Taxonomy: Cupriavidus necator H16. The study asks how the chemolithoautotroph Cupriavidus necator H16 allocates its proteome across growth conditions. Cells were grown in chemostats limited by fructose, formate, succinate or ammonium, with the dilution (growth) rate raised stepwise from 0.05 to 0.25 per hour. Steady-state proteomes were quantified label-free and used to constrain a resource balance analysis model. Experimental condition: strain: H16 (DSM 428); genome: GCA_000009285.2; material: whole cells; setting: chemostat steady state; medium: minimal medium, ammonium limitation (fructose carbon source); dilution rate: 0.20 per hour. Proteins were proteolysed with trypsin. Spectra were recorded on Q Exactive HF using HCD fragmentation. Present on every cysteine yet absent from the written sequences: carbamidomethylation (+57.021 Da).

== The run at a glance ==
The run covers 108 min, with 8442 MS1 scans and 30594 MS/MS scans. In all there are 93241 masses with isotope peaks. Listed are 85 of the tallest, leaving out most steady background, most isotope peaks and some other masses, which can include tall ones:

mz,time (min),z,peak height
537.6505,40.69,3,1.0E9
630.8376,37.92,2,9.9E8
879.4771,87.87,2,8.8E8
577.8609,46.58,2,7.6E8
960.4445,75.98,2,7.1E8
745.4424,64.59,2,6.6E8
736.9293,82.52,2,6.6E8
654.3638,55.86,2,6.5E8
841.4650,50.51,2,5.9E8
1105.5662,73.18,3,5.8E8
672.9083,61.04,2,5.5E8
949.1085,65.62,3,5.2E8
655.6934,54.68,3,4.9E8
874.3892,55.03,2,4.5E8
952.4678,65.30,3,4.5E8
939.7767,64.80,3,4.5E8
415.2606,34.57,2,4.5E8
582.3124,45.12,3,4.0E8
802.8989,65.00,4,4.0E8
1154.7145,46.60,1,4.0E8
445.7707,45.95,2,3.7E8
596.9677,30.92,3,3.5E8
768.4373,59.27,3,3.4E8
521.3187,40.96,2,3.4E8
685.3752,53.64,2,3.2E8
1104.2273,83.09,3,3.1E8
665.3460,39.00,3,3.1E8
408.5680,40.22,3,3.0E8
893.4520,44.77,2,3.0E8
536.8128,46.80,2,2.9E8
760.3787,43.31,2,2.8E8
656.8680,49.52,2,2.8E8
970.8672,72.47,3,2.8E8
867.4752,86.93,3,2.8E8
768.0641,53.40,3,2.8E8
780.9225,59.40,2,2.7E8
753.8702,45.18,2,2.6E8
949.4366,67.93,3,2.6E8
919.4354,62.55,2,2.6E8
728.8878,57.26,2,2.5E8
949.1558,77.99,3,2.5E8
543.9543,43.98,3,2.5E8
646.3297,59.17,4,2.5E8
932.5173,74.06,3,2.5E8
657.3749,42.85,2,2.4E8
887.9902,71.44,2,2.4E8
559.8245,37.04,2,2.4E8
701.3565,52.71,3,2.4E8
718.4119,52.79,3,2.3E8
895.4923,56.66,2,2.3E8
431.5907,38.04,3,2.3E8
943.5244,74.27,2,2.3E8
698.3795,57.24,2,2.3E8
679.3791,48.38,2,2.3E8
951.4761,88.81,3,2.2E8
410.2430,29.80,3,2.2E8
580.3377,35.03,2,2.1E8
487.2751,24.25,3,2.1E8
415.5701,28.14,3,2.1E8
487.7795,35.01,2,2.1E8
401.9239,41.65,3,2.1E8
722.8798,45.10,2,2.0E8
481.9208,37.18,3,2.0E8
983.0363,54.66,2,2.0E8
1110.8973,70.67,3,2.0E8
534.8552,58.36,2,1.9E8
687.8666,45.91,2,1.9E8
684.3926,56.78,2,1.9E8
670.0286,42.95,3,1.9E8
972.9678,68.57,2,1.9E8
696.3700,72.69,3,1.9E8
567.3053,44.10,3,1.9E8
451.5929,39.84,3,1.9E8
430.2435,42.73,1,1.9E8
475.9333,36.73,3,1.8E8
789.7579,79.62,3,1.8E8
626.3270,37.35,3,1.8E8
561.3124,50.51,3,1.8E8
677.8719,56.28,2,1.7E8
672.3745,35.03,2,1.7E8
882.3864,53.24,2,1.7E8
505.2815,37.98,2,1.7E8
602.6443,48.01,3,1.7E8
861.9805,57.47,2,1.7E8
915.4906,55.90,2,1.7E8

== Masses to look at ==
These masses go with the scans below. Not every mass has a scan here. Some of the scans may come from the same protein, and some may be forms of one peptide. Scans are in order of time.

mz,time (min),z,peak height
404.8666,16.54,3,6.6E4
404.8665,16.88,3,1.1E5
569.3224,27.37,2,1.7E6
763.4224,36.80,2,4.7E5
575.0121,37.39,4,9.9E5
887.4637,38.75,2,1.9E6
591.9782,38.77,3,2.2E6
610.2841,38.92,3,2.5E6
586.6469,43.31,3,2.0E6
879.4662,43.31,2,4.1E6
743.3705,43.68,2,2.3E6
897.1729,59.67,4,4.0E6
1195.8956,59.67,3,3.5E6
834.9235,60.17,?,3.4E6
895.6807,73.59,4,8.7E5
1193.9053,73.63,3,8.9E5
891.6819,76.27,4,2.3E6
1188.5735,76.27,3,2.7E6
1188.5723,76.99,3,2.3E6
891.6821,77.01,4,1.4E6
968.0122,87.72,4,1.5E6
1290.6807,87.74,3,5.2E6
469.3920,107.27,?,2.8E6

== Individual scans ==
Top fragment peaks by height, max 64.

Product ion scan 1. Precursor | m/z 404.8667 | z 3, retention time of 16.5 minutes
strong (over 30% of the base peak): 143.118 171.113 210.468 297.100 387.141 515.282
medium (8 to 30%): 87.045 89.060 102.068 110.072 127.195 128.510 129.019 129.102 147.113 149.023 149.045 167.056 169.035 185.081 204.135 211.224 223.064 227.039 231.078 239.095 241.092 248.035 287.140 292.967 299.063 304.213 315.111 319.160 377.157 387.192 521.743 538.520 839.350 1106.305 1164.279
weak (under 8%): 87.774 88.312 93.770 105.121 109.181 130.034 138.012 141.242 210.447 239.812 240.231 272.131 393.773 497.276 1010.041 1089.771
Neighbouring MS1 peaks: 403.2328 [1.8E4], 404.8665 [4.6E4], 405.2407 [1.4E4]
Annotation: y1 +K 147.113; y2 +G 204.135; y3 +N[Deamidated] 319.160; y5 +PV 515.282; y10^2+ 521.743; b2 +AV 171.113; y1-H2O 129.102; a2 143.118; Imm-H 110.072
Rank 1: AVSSDTHPVN[Deamidated]GK
Estimated probability: 0.80
Also possible: something unlisted, 0.20
Protein: Copper homeostasis periplasmic binding protein CopC (copC, Q0JZ59), if the peptide is right

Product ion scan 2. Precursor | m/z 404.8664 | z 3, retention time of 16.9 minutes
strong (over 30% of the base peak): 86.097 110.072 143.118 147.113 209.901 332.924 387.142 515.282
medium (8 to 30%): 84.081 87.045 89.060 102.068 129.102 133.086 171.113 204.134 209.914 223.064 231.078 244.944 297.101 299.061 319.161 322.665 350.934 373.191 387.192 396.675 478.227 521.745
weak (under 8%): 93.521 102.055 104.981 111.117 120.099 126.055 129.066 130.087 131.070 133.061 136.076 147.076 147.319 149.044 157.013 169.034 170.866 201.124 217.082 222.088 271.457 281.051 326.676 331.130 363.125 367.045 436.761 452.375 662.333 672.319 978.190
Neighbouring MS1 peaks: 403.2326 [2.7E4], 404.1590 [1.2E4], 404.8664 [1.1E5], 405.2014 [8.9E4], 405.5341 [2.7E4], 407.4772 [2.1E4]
Annotation: y1 +K 147.113; y2 +G 204.134; y3 +N[Deamidated] 319.161; y5 +PV 515.282; y6^2+ +H 326.676; y9^2+ +SDT 478.227; y10^2+ +S 521.745; b2 +AV 171.113; y1-H2O 129.102; y1-NH3 130.087; a2 143.118; Imm-K-NH3 84.081; Imm-H 110.072
Rank 1: AVSSDTHPVN[Deamidated]GK
Estimated probability: 0.99
Also possible: nothing close
Protein: Copper homeostasis periplasmic binding protein CopC (copC, Q0JZ59)

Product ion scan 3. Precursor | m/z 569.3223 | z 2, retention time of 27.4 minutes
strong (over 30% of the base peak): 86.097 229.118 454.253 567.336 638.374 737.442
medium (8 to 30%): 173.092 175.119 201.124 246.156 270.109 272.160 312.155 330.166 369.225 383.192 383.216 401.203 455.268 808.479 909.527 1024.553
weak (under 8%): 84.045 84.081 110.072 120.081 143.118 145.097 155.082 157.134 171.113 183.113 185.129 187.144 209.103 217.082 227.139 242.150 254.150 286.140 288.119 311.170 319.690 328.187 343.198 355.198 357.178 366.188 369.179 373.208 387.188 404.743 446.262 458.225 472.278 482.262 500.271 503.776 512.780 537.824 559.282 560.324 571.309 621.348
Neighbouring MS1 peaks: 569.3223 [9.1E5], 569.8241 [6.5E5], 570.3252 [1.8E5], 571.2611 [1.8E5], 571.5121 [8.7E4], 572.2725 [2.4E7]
Annotation: none made
Rank 1: unknown

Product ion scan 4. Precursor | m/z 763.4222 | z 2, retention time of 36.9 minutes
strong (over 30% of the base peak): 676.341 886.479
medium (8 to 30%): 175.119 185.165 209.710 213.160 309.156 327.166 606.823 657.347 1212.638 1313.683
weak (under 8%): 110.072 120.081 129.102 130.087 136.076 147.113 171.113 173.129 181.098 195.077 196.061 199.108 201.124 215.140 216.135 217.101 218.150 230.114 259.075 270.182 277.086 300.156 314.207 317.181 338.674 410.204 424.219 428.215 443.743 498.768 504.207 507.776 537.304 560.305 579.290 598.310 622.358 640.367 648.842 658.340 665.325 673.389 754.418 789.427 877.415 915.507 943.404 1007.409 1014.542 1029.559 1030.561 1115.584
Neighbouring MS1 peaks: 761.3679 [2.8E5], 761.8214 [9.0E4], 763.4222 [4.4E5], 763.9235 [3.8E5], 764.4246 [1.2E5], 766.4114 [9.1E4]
Annotation: y1 +R 175.119; y5 579.290; y6 +P 676.341; y7 +L 789.427; y8 +P 886.479; y8^2+ 443.743; y9 +Q 1014.542; y9^2+ 507.776; y10 +T 1115.584; y11 +P 1212.638; y11^2+ 606.823; y12 +T 1313.683; y12^2+ 657.347; b2 +VI 213.160; b3 +T 314.207; b6 +PTQ 640.367; y9-H2O^2+ 498.768; y11-NH3^2+ 598.310; b6-H2O 622.358; a2 185.165; precursor-H2O^2+ 754.418; internal-TP-CO 171.113; internal-TP-H2O 181.098; internal-TP 199.108; internal-IT 215.140; internal-TQ 230.114; internal-TPT 300.156; internal-PTQ-H2O 309.156; internal-PTQ 327.166; internal-PTQP 424.219; internal-TPTQ 428.215; internal-PTQPL 537.304; Imm-Y 136.076
Rank 1: VITPTQPLPPGSYR
Estimated probability: 0.99
Also possible: nothing close
Protein: Copper homeostasis periplasmic binding protein CopC (copC, Q0JZ59)

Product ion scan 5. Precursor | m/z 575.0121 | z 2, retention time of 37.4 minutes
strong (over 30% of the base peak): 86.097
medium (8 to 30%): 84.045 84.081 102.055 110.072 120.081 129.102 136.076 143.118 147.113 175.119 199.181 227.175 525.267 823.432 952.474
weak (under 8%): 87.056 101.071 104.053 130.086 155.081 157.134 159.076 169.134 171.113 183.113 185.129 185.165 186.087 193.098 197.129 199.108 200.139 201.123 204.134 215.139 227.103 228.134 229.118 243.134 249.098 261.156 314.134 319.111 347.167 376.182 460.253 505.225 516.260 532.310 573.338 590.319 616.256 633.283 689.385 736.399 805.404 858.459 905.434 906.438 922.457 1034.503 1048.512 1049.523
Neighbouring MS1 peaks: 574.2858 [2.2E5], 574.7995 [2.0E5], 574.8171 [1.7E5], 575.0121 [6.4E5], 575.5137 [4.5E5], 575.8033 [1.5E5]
Annotation: none made
Rank 1: unassigned

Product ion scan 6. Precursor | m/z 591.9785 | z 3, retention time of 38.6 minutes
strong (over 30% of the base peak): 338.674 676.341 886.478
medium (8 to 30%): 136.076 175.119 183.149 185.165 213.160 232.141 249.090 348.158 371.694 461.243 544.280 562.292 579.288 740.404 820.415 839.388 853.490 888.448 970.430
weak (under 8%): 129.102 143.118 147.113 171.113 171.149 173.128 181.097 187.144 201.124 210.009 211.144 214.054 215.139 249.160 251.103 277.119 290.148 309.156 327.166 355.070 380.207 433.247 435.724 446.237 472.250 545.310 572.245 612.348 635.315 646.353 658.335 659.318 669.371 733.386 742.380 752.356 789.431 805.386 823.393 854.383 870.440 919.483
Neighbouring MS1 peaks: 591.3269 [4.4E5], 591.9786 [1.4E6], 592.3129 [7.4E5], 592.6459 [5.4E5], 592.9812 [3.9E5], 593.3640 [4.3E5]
Relative to scan 4, this peptide measures about 248.08 Da heavier. Shared peaks include scan 4's y1, y5, y6, y7 and y8. Moved by the same mass: scan 4's b2 to 461.243 (b4 here), b3 to 562.292 (b5 here), b6 to 888.448 (b8 here).
Annotation: y1 +R 175.119; y5 579.288; y5^2+ 290.148; y6 +P 676.341; y6^2+ 338.674; y7 +L 789.431; y8 +P 886.478; b2 +TM[Oxidation] 249.090; b3 +V 348.158; b4 +I 461.243; b5 +T 562.292; b8 +PTQ 888.448; y6-H2O 658.335; y6-NH3 659.318; b5-H2O 544.280; b7-H2O 742.380; b8-H2O 870.440; a4 433.247; internal-PL-CO 183.149; internal-VI-CO 185.165; internal-IT-CO 187.144; internal-PL 211.144; internal-VI 213.160; internal-IT 215.139; internal-SY 251.103; internal-PTQ-H2O 309.156; internal-PTQ 327.166; Imm-Y 136.076
Rank 1: TM[Oxidation]VITPTQPLPPGSYR
Estimated probability: 0.99
Also possible: nothing close
Protein: Copper homeostasis periplasmic binding protein CopC (copC, Q0JZ59)

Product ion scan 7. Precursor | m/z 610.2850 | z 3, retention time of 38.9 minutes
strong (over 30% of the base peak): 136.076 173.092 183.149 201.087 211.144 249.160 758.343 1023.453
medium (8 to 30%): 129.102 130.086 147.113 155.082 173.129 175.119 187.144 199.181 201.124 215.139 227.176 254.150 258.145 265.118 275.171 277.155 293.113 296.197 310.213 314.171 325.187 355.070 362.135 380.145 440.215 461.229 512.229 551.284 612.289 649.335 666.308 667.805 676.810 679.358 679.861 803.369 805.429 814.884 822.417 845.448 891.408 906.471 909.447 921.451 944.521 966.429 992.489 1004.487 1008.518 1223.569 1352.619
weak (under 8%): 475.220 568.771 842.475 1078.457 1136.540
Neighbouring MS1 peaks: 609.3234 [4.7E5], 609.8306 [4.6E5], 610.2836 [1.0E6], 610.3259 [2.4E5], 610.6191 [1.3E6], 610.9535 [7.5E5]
Annotation: y1 +K 147.113; y2 +Q 275.171; y4 +FE 551.284; y5 +D 666.308; y6 +H 803.369; y7 +Y 966.429; y8 +G 1023.453; y8^2+ 512.229; y9 +I 1136.540; y9^2+ 568.771; y10 +S 1223.569; y10^2+ 612.289; y11 +E 1352.619; y11^2+ 676.810; y12^2+ +Y 758.343; y13^2+ +L 814.884; b2 +AE 201.087; b3 +L 314.171; y1-H2O 129.102; y1-NH3 130.086; y2-NH3 258.145; y11-H2O^2+ 667.805; a2 173.092; internal-SI-CO 173.129; internal-SI 201.124; internal-LY-CO 249.160; internal-YE-CO 265.118; internal-LY 277.155; internal-YE 293.113; internal-YES-H2O 362.135; internal-YES 380.145; Imm-Y 136.076
Rank 1: AELYESIGYHDFEQK
Estimated probability: 0.99
Also possible: nothing close
Protein: 2-methylisocitrate lyase (prpB, Q0KAG5)

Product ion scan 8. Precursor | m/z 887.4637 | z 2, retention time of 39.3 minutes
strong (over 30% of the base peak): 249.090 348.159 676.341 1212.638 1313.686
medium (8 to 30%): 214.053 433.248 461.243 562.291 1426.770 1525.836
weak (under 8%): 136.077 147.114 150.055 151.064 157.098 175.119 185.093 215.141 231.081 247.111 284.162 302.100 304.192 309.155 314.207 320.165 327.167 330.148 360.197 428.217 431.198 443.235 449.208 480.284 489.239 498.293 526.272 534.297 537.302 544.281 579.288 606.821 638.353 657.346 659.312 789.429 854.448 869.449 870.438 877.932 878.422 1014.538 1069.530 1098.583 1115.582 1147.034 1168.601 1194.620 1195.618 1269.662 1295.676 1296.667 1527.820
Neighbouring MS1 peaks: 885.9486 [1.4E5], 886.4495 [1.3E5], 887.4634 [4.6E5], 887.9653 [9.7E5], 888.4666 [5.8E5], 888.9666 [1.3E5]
Same neutral mass as scan 6, in a different charge state. Recurring here: that scan's b2, b3, b4, b5, y1, y5, y6 and y7.
Annotation: y1 +R 175.119; y5 579.288; y6 +P 676.341; y7 +L 789.429; y9 +QP 1014.538; y10 +T 1115.582; y11 +P 1212.638; y11^2+ 606.821; y12 +T 1313.686; y12^2+ 657.346; y13 +I 1426.770; y14 +V 1525.836; b2 +TM[Oxidation] 249.090; b3 +V 348.159; b4 +I 461.243; b5 +T 562.291; b10 1098.583; y6-NH3 659.312; y8-NH3 869.449; y11-H2O 1194.620; y12-H2O 1295.676; y12-NH3 1296.667; b2-CH4SO 185.093; b2-H2O 231.081; b3-CH4SO 284.162; b3-H2O 330.148; b4-H2O 443.235; b5-CH4SO 498.293; b5-H2O 544.281; b8-H2O 870.438; a3 320.165; a4 433.248; a5 534.297; internal-IT 215.141; internal-M[Oxidation]V 247.111; internal-PTQ-H2O 309.155; internal-VIT 314.207; internal-PTQ 327.167; internal-M[Oxidation]VI 360.197; internal-TPTQ 428.217; internal-PTQPL 537.302; Imm-Y 136.077; y11-H2O isotope 1195.618
Rank 1: TM[Oxidation]VITPTQPLPPGSYR
Estimated probability: 0.99
Also possible: nothing close
Protein: Copper homeostasis periplasmic binding protein CopC (copC, Q0JZ59)

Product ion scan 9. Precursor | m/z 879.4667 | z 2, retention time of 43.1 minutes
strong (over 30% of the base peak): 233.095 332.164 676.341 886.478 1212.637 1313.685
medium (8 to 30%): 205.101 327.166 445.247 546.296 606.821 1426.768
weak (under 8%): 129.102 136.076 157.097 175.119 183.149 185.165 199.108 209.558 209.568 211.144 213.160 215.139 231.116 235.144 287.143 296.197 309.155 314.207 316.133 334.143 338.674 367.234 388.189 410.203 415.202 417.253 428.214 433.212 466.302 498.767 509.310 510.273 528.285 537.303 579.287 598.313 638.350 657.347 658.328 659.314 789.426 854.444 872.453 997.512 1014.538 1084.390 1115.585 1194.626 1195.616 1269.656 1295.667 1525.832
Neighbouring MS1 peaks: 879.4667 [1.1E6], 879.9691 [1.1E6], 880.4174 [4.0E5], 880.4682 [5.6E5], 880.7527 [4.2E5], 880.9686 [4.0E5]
Compared with scan 8, the neutral mass is about 15.99 Da lighter. Recurring here: that scan's y9, y10, y11, y11^2+, y12, y12^2+, y13 and y14. Shifted by that mass: scan 8's b2 to 233.095, b3 to 332.164, b4 to 445.247, b5 to 546.296.
Annotation: y1 +R 175.119; y5 579.287; y6 +P 676.341; y7 +L 789.426; y8 +P 886.478; y9 +Q 1014.538; y10 +T 1115.585; y11 +P 1212.637; y11^2+ 606.821; y12 +T 1313.685; y12^2+ 657.347; y13 +I 1426.768; y14 +V 1525.832; b2 +TM 233.095; b3 +V 332.164; b4 +I 445.247; b5 +T 546.296; b8 +PTQ 872.453; y6-H2O 658.328; y6-NH3 659.314; y9-NH3 997.512; y9-H2O^2+ 498.767; y11-H2O 1194.626; y11-NH3 1195.616; y11-NH3^2+ 598.313; y12-H2O 1295.667; b5-H2O 528.285; b8-H2O 854.444; a2 205.101; a4 417.253; internal-PL-CO 183.149; internal-VI-CO 185.165; internal-TP 199.108; internal-PL 211.144; internal-VI 213.160; internal-IT 215.139; internal-MV 231.116; internal-VIT-H2O 296.197; internal-PTQ-H2O 309.155; internal-VIT 314.207; internal-PTQ 327.166; internal-TPTQ 428.214; internal-PTQPL 537.303; Imm-Y 136.076
Rank 1: TMVITPTQPLPPGSYR
Estimated probability: 0.99
Also possible: nothing close
Protein: Copper homeostasis periplasmic binding protein CopC (copC, Q0JZ59)

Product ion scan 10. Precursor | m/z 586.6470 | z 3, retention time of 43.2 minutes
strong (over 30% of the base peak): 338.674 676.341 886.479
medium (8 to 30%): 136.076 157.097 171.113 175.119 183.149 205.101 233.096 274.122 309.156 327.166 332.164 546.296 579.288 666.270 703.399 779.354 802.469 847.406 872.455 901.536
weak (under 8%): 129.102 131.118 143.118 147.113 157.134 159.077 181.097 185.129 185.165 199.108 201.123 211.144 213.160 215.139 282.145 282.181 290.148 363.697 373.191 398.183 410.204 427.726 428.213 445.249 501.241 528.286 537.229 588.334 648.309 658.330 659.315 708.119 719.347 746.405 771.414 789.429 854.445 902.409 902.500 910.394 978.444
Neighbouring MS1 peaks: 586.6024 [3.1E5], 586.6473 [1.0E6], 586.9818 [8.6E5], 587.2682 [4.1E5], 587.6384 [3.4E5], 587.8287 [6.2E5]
The same neutral mass as scan 9, in a different charge state and at about the same time. Recurring here: scan 9's b4, b5, b8, y1, y5, y6, y7 and y8.
Annotation: y1 +R 175.119; y5 579.288; y5^2+ 290.148; y6 +P 676.341; y6^2+ 338.674; y7 +L 789.429; y8 +P 886.479; b2 +TM 233.096; b3 +V 332.164; b4 +I 445.249; b5 +T 546.296; b8 +PTQ 872.455; y6-H2O 658.330; y6-NH3 659.315; y7-H2O 771.414; b5-H2O 528.286; b8-H2O 854.445; a2 205.101; internal-TP-CO 171.113; internal-TP-H2O 181.097; internal-PL-CO 183.149; internal-VI-CO 185.165; internal-TP 199.108; internal-PL 211.144; internal-VI 213.160; internal-IT 215.139; internal-PTQ-H2O 309.156; internal-PTQ 327.166; internal-TPTQ 428.213; Imm-Y 136.076
Rank 1: TMVITPTQPLPPGSYR
Estimated probability: 0.99
Also possible: nothing close
Protein: Copper homeostasis periplasmic binding protein CopC (copC, Q0JZ59)

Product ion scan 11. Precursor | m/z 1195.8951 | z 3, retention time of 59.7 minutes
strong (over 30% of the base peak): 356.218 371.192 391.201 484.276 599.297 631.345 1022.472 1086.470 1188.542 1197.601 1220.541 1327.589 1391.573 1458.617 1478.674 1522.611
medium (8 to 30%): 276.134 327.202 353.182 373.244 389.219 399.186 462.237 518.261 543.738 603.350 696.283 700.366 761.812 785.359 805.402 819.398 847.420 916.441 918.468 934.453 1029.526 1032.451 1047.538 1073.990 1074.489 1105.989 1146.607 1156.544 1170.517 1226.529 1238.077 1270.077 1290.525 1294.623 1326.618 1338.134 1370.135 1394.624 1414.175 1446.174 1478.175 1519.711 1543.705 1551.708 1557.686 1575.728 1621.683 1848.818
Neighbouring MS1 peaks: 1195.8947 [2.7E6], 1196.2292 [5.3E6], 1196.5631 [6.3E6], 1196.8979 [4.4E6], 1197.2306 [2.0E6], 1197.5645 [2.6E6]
Annotation: y3 +PM[Oxidation]K 391.201; y4 +A 462.237; y5 +H 599.297; y7 +AD 785.359; y12 1290.525; y13 +T 1391.573; y14 +M 1522.611; y14^2+ 761.812; y15 +V 1621.683; y17 +NL 1848.818; y20^2+ +SGA 1032.451; y21^2+ +F 1105.989; y23^2+ +TQ 1220.541; y24^2+ +V 1270.077; y25^2+ +L 1326.618; y26^2+ +S 1370.135; y28^2+ +SE 1478.175; y29^2+ +F 1551.708; b3 +IEL 356.218; b4 +Q 484.276; b5 +F 631.345; b7 +SE 847.420; b8 +S 934.453; b9 +L 1047.538; b10 +V 1146.607; y3-CH4SO 327.202; y12-CH4SO 1226.529; y14-CH4SO 1458.617; y15-CH4SO 1557.686; y21-CH4SO^2+ 1073.990; y23-CH4SO^2+ 1188.542; y24-CH4SO^2+ 1238.077; y25-CH4SO^2+ 1294.623; y26-CH4SO^2+ 1338.134; y28-CH4SO^2+ 1446.174; y29-CH4SO^2+ 1519.711; b6-H2O 700.366; b8-H2O 916.441; b9-H2O 1029.526; a5 603.350; internal-QF 276.134; internal-ELQ-H2O 353.182; internal-ELQ 371.192; internal-LQF 389.219; internal-ELQF 518.261; y21-CH4SO^2+ isotope 1074.489; y28^2+ isotope 1478.674
Rank 1: IELQFSESLVTQFSGANLVMTGM[Dioxidation]PGMADHAPM[Oxidation]K
Estimated probability: 0.55
Also possible: IELQFSESLVTQFSGANLVMTGMPGM[Dioxidation]ADHAPM[Oxidation]K, 0.30; something unlisted, 0.15
Protein: Copper homeostasis periplasmic binding protein CopC (copC, Q0JZ59)

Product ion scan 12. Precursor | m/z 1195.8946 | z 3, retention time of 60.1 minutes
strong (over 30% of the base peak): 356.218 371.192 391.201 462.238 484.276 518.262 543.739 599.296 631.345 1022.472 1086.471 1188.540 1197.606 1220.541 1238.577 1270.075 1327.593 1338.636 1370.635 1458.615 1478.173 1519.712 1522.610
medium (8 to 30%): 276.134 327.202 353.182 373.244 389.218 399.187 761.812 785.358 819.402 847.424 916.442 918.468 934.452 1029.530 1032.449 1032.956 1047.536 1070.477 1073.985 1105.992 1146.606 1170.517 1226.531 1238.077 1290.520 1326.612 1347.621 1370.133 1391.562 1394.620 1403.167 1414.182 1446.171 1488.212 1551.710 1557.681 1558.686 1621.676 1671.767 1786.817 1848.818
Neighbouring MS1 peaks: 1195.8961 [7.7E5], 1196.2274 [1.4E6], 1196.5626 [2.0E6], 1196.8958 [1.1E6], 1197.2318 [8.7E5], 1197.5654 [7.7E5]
Annotation: y3 +PM[Oxidation]K 391.201; y4 +A 462.238; y5 +H 599.296; y7 +AD 785.358; y10 +PGM 1070.477; y12 +GM[Dioxidation] 1290.520; y13 +T 1391.562; y14 +M 1522.610; y14^2+ 761.812; y15 +V 1621.676; y17 +NL 1848.818; y20^2+ +SGA 1032.449; y21^2+ +F 1105.992; y23^2+ +TQ 1220.541; y24^2+ +V 1270.075; y25^2+ +L 1326.612; y26^2+ +S 1370.133; y28^2+ +SE 1478.173; y29^2+ +F 1551.710; b3 +IEL 356.218; b4 +Q 484.276; b5 +F 631.345; b7 +SE 847.424; b8 +S 934.452; b9 +L 1047.536; b10 +V 1146.606; y3-CH4SO 327.202; y12-CH4SO 1226.531; y14-CH4SO 1458.615; y15-CH4SO 1557.681; y21-CH4SO^2+ 1073.985; y23-CH4SO^2+ 1188.540; y24-CH4SO^2+ 1238.077; y28-CH4SO^2+ 1446.171; y29-CH4SO^2+ 1519.712; b8-H2O 916.442; b9-H2O 1029.530; internal-QF 276.134; internal-ELQ-H2O 353.182; internal-ELQ 371.192; internal-LQF 389.218; internal-ELQF 518.262; y20^2+ isotope 1032.956; y24-CH4SO^2+ isotope 1238.577; y26^2+ isotope 1370.635; y15-CH4SO isotope 1558.686
Rank 1: IELQFSESLVTQFSGANLVMTGM[Dioxidation]PGMADHAPM[Oxidation]K
Estimated probability: 0.85
Also possible: something unlisted, 0.15
Protein: Copper homeostasis periplasmic binding protein CopC (copC, Q0JZ59)

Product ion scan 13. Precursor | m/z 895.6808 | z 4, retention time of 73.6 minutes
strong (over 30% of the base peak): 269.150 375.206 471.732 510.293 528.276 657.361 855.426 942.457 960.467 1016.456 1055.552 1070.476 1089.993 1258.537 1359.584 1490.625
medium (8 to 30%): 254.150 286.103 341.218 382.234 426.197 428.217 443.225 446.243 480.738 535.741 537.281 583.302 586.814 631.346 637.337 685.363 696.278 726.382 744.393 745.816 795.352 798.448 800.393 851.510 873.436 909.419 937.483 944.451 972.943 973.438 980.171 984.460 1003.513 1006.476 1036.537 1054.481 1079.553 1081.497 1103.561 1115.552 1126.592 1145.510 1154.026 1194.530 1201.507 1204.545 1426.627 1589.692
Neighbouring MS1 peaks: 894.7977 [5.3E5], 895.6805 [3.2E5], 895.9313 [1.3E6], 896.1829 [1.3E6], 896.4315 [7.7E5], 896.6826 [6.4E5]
Annotation: y3 +PMK 375.206; y4 +A 446.243; y5 +H 583.302; y10 1070.476; y10^2+ 535.741; y11 +M 1201.507; y12 +G 1258.537; y13 +T 1359.584; y14 +M 1490.625; y14^2+ 745.816; y15 +V 1589.692; y15^2+ 795.352; y19^2+ 972.943; y20^2+ +S 1016.456; y21^2+ +F 1089.993; y22^2+ +Q 1154.026; y23^2+ +T 1204.545; b2 +[Delta:H(2)C(2)]-IE 269.150; b3 +L 382.234; b4 +Q 510.293; b5 +F 657.361; b6 +S 744.393; b7 +E 873.436; b8 +S 960.467; y9-CH4SO 909.419; y10-CH4SO 1006.476; y14-CH4SO 1426.627; y20-CH4SO^2+ 984.460; y22-NH3^2+ 1145.510; b6-H2O 726.382; b7-H2O 855.426; b8-H2O 942.457; y19^2+ isotope 973.438
Rank 1: [Delta:H(2)C(2)]-IELQFSESLVTQFSGANLVMTGMPGM[Oxidation]ADHAPMK
Estimated probability: 0.90
Also possible: nothing close
Protein: Copper homeostasis periplasmic binding protein CopC (copC, Q0JZ59)

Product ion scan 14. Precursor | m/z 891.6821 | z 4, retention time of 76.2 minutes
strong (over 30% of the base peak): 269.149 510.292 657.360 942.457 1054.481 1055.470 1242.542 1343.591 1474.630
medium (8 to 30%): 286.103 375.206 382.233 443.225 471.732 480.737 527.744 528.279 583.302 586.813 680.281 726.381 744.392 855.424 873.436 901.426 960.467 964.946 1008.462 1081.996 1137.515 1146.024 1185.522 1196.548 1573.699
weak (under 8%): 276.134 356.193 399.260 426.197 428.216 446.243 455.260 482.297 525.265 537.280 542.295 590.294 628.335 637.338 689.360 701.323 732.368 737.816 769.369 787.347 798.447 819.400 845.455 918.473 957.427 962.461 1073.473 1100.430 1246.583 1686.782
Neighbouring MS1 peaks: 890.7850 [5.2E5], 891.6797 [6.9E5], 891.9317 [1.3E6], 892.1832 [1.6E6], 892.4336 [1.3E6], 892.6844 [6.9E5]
Relative to scan 13, the neutral mass is about 15.99 Da lighter. The peaks in common include scan 13's b4, b5, b6, b7, b8, y3, y4 and y5. Shifted by that mass, divided by the ion's charge: that scan's y10 to 1054.481, y10^2+ to 527.744, y11 to 1185.522, y12 to 1242.542, y13 to 1343.591.
Annotation: y3 +PMK 375.206; y4 +A 446.243; y5 +H 583.302; y7 +AD 769.369; y9 +GM 957.427; y10 +P 1054.481; y10^2+ 527.744; y11 +M 1185.522; y12 +G 1242.542; y13 +T 1343.591; y14 +M 1474.630; y14^2+ 737.816; y15 +V 1573.699; y15^2+ 787.347; y16 +L 1686.782; y19^2+ +GAN 964.946; y20^2+ +S 1008.462; y21^2+ +F 1081.996; y22^2+ +Q 1146.024; y23^2+ +T 1196.548; b2 +[Delta:H(2)C(2)]-IE 269.149; b3 +L 382.233; b4 +Q 510.292; b5 +F 657.360; b6 +S 744.392; b7 +E 873.436; b8 +S 960.467; y21-NH3^2+ 1073.473; y22-NH3^2+ 1137.515; b6-H2O 726.381; b7-H2O 855.424; b8-H2O 942.457; a4 482.297; internal-QF 276.134; internal-GANL 356.193
Rank 1: [Delta:H(2)C(2)]-IELQFSESLVTQFSGANLVMTGMPGMADHAPMK
Estimated probability: 0.90
Also possible: nothing close
Protein: Copper homeostasis periplasmic binding protein CopC (copC, Q0JZ59)

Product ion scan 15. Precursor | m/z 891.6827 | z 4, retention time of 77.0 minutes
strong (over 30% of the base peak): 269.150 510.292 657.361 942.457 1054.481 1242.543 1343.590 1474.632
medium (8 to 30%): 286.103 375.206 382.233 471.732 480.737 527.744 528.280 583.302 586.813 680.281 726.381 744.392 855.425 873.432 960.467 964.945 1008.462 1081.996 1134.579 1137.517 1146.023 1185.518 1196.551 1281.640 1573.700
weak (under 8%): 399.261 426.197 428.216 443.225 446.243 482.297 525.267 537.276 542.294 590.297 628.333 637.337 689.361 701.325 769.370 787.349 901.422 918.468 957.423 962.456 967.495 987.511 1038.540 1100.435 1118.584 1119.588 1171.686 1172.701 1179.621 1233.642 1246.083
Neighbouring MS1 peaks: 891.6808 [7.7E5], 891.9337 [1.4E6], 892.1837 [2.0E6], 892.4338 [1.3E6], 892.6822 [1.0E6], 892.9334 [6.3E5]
The same precursor as scan 14. Recurring here: scan 14's y14, y15, y15^2+, y19^2+, y20^2+, y21^2+, y22^2+ and y23^2+.
Annotation: y3 +PMK 375.206; y4 +A 446.243; y5 +H 583.302; y7 +AD 769.370; y9 +GM 957.423; y10 +P 1054.481; y10^2+ 527.744; y11 +M 1185.518; y12 +G 1242.543; y13 +T 1343.590; y14 +M 1474.632; y15 +V 1573.700; y15^2+ 787.349; y19^2+ 964.945; y20^2+ +S 1008.462; y21^2+ +F 1081.996; y22^2+ +Q 1146.023; y23^2+ +T 1196.551; y24^2+ +V 1246.083; b2 +[Delta:H(2)C(2)]-IE 269.150; b3 +L 382.233; b4 +Q 510.292; b5 +F 657.361; b6 +S 744.392; b7 +E 873.432; b8 +S 960.467; y22-NH3^2+ 1137.517; b6-H2O 726.381; b7-H2O 855.425; b8-H2O 942.457; a4 482.297
Rank 1: [Delta:H(2)C(2)]-IELQFSESLVTQFSGANLVMTGMPGMADHAPMK
Estimated probability: 0.90
Also possible: nothing close
Protein: Copper homeostasis periplasmic binding protein CopC (copC, Q0JZ59)

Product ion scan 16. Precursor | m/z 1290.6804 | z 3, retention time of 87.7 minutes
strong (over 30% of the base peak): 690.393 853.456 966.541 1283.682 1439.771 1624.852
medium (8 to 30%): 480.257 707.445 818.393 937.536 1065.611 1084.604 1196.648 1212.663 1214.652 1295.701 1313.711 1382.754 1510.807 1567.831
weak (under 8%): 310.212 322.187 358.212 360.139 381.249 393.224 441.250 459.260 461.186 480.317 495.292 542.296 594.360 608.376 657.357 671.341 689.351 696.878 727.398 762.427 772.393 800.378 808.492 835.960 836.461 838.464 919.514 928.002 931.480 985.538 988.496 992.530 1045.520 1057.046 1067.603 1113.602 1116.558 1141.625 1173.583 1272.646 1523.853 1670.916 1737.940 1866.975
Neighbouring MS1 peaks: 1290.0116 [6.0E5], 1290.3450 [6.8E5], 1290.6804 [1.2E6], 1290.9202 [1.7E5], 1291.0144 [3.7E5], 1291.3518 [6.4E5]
Annotation: y2 +FR 322.187; y3 +A 393.224; y4 +S 480.257; y6 +PL 690.393; y7 +Y 853.456; y8 +L 966.541; y9 +V 1065.611; y10 +M 1196.648; y11 +S 1283.682; y12 +V 1382.754; y13 +G 1439.771; y14 +A 1510.807; y15 +G 1567.831; y16 +G 1624.852; y17 +L 1737.940; y18 +E 1866.975; b5 480.317; b6 +N 594.360; b7 +I 707.445; b8 +T 808.492; b9 +E 937.536; b10 +F 1084.604; b11 +G 1141.625; b12 +A 1212.663; b13 +T 1313.711; b15 +PL 1523.853; b16 +F 1670.916; b13-H2O 1295.701; internal-PVL 310.212; internal-PLF 358.212; internal-TEE 360.139; internal-PVLA 381.249; internal-TPLF 459.260; internal-TTEE 461.186; internal-PVLAN 495.292; internal-PVLANI 608.376; internal-PLFTTE 689.351
Rank 1: VPVLANITEFGATPLFTTEELGGAGVSMVLYPLSAFR selected as M+2
Estimated probability: 0.98
Also possible: nothing close
Protein: 2-methylisocitrate lyase (prpB, Q0KAG5)

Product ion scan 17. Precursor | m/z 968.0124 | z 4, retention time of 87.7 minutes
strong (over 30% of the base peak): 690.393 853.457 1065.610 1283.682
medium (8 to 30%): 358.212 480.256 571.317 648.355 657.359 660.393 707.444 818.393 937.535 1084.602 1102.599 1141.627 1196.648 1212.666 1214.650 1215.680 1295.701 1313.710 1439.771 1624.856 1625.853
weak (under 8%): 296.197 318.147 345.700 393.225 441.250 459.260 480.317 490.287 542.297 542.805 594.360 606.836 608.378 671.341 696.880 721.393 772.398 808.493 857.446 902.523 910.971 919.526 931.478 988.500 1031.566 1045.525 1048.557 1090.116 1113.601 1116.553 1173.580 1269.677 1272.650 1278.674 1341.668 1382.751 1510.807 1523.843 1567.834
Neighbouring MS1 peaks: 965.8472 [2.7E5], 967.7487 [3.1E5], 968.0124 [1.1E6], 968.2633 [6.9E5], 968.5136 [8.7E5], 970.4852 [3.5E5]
Annotation: y3 +AFR 393.225; y4 +S 480.256; y6 +PL 690.393; y6^2+ 345.700; y7 +Y 853.457; y9 +VL 1065.610; y10 +M 1196.648; y11 +S 1283.682; y12 +V 1382.751; y13 +G 1439.771; y14 +A 1510.807; y15 +G 1567.834; y16 +G 1624.856; b3 +VPV 296.197; b5 +LA 480.317; b6 +N 594.360; b7 +I 707.444; b8 +T 808.493; b9 +E 937.535; b10 +F 1084.602; b11 +G 1141.627; b12 +A 1212.666; b13 +T 1313.710; b15 +PL 1523.843; b9-H2O 919.526; b13-H2O 1295.701; internal-VSM 318.147; internal-PLF 358.212; internal-TPLF 459.260; internal-PVLANI 608.378; y16 isotope 1625.853
Rank 1: VPVLANITEFGATPLFTTEELGGAGVSMVLYPLSAFR selected as M+1
Estimated probability: 0.98
Also possible: nothing close
Protein: 2-methylisocitrate lyase (prpB, Q0KAG5)

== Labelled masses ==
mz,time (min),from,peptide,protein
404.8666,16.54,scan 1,AVSSDTHPVN[Deamidated]GK (uncertain),"copC, if the peptide is right"
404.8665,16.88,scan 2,AVSSDTHPVN[Deamidated]GK,copC
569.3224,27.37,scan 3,unlabelled,-
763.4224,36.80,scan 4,VITPTQPLPPGSYR,copC
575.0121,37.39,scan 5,unlabelled,-
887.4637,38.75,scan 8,TM[Oxidation]VITPTQPLPPGSYR,copC
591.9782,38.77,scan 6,TM[Oxidation]VITPTQPLPPGSYR,copC
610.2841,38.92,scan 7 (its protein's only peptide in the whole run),AELYESIGYHDFEQK,prpB (rests on one peptide)
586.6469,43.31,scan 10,TMVITPTQPLPPGSYR,copC
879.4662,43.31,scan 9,TMVITPTQPLPPGSYR,copC
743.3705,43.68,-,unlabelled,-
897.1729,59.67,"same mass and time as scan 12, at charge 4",IELQFSESLVTQFSGANLVMTGM[Dioxidation]PGMADHAPM[Oxidation]K,copC
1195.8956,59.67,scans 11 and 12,IELQFSESLVTQFSGANLVMTGM[Dioxidation]PGMADHAPM[Oxidation]K,copC
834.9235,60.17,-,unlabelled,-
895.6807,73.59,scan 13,[Delta:H(2)C(2)]-IELQFSESLVTQFSGANLVMTGMPGM[Oxidation]ADHAPMK,copC
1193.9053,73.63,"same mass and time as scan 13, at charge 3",[Delta:H(2)C(2)]-IELQFSESLVTQFSGANLVMTGMPGM[Oxidation]ADHAPMK,copC
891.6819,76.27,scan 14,[Delta:H(2)C(2)]-IELQFSESLVTQFSGANLVMTGMPGMADHAPMK,copC
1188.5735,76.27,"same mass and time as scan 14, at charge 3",[Delta:H(2)C(2)]-IELQFSESLVTQFSGANLVMTGMPGMADHAPMK,copC
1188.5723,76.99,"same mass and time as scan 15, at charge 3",[Delta:H(2)C(2)]-IELQFSESLVTQFSGANLVMTGMPGMADHAPMK,copC
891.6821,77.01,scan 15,[Delta:H(2)C(2)]-IELQFSESLVTQFSGANLVMTGMPGMADHAPMK,copC
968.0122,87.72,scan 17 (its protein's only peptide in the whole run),VPVLANITEFGATPLFTTEELGGAGVSMVLYPLSAFR selected as M+1,prpB (rests on one peptide)
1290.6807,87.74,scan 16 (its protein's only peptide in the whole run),VPVLANITEFGATPLFTTEELGGAGVSMVLYPLSAFR selected as M+2,prpB (rests on one peptide)
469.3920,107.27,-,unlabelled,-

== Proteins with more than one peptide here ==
- Scans 2, 4, 6, 8, 9, 10, 11, 12, 13, 14 and 15: 4 peptides of Copper homeostasis periplasmic binding protein CopC (copC, Q0JZ59). These scans cover residues 46-78, 91-106 and 111-122 of its 128 residues. Scan 1 may belong here too.
- Scans 7, 16 and 17: 2 peptides of 2-methylisocitrate lyase (prpB, Q0KAG5). These scans cover residues 211-247 and 277-291 of its 302 residues.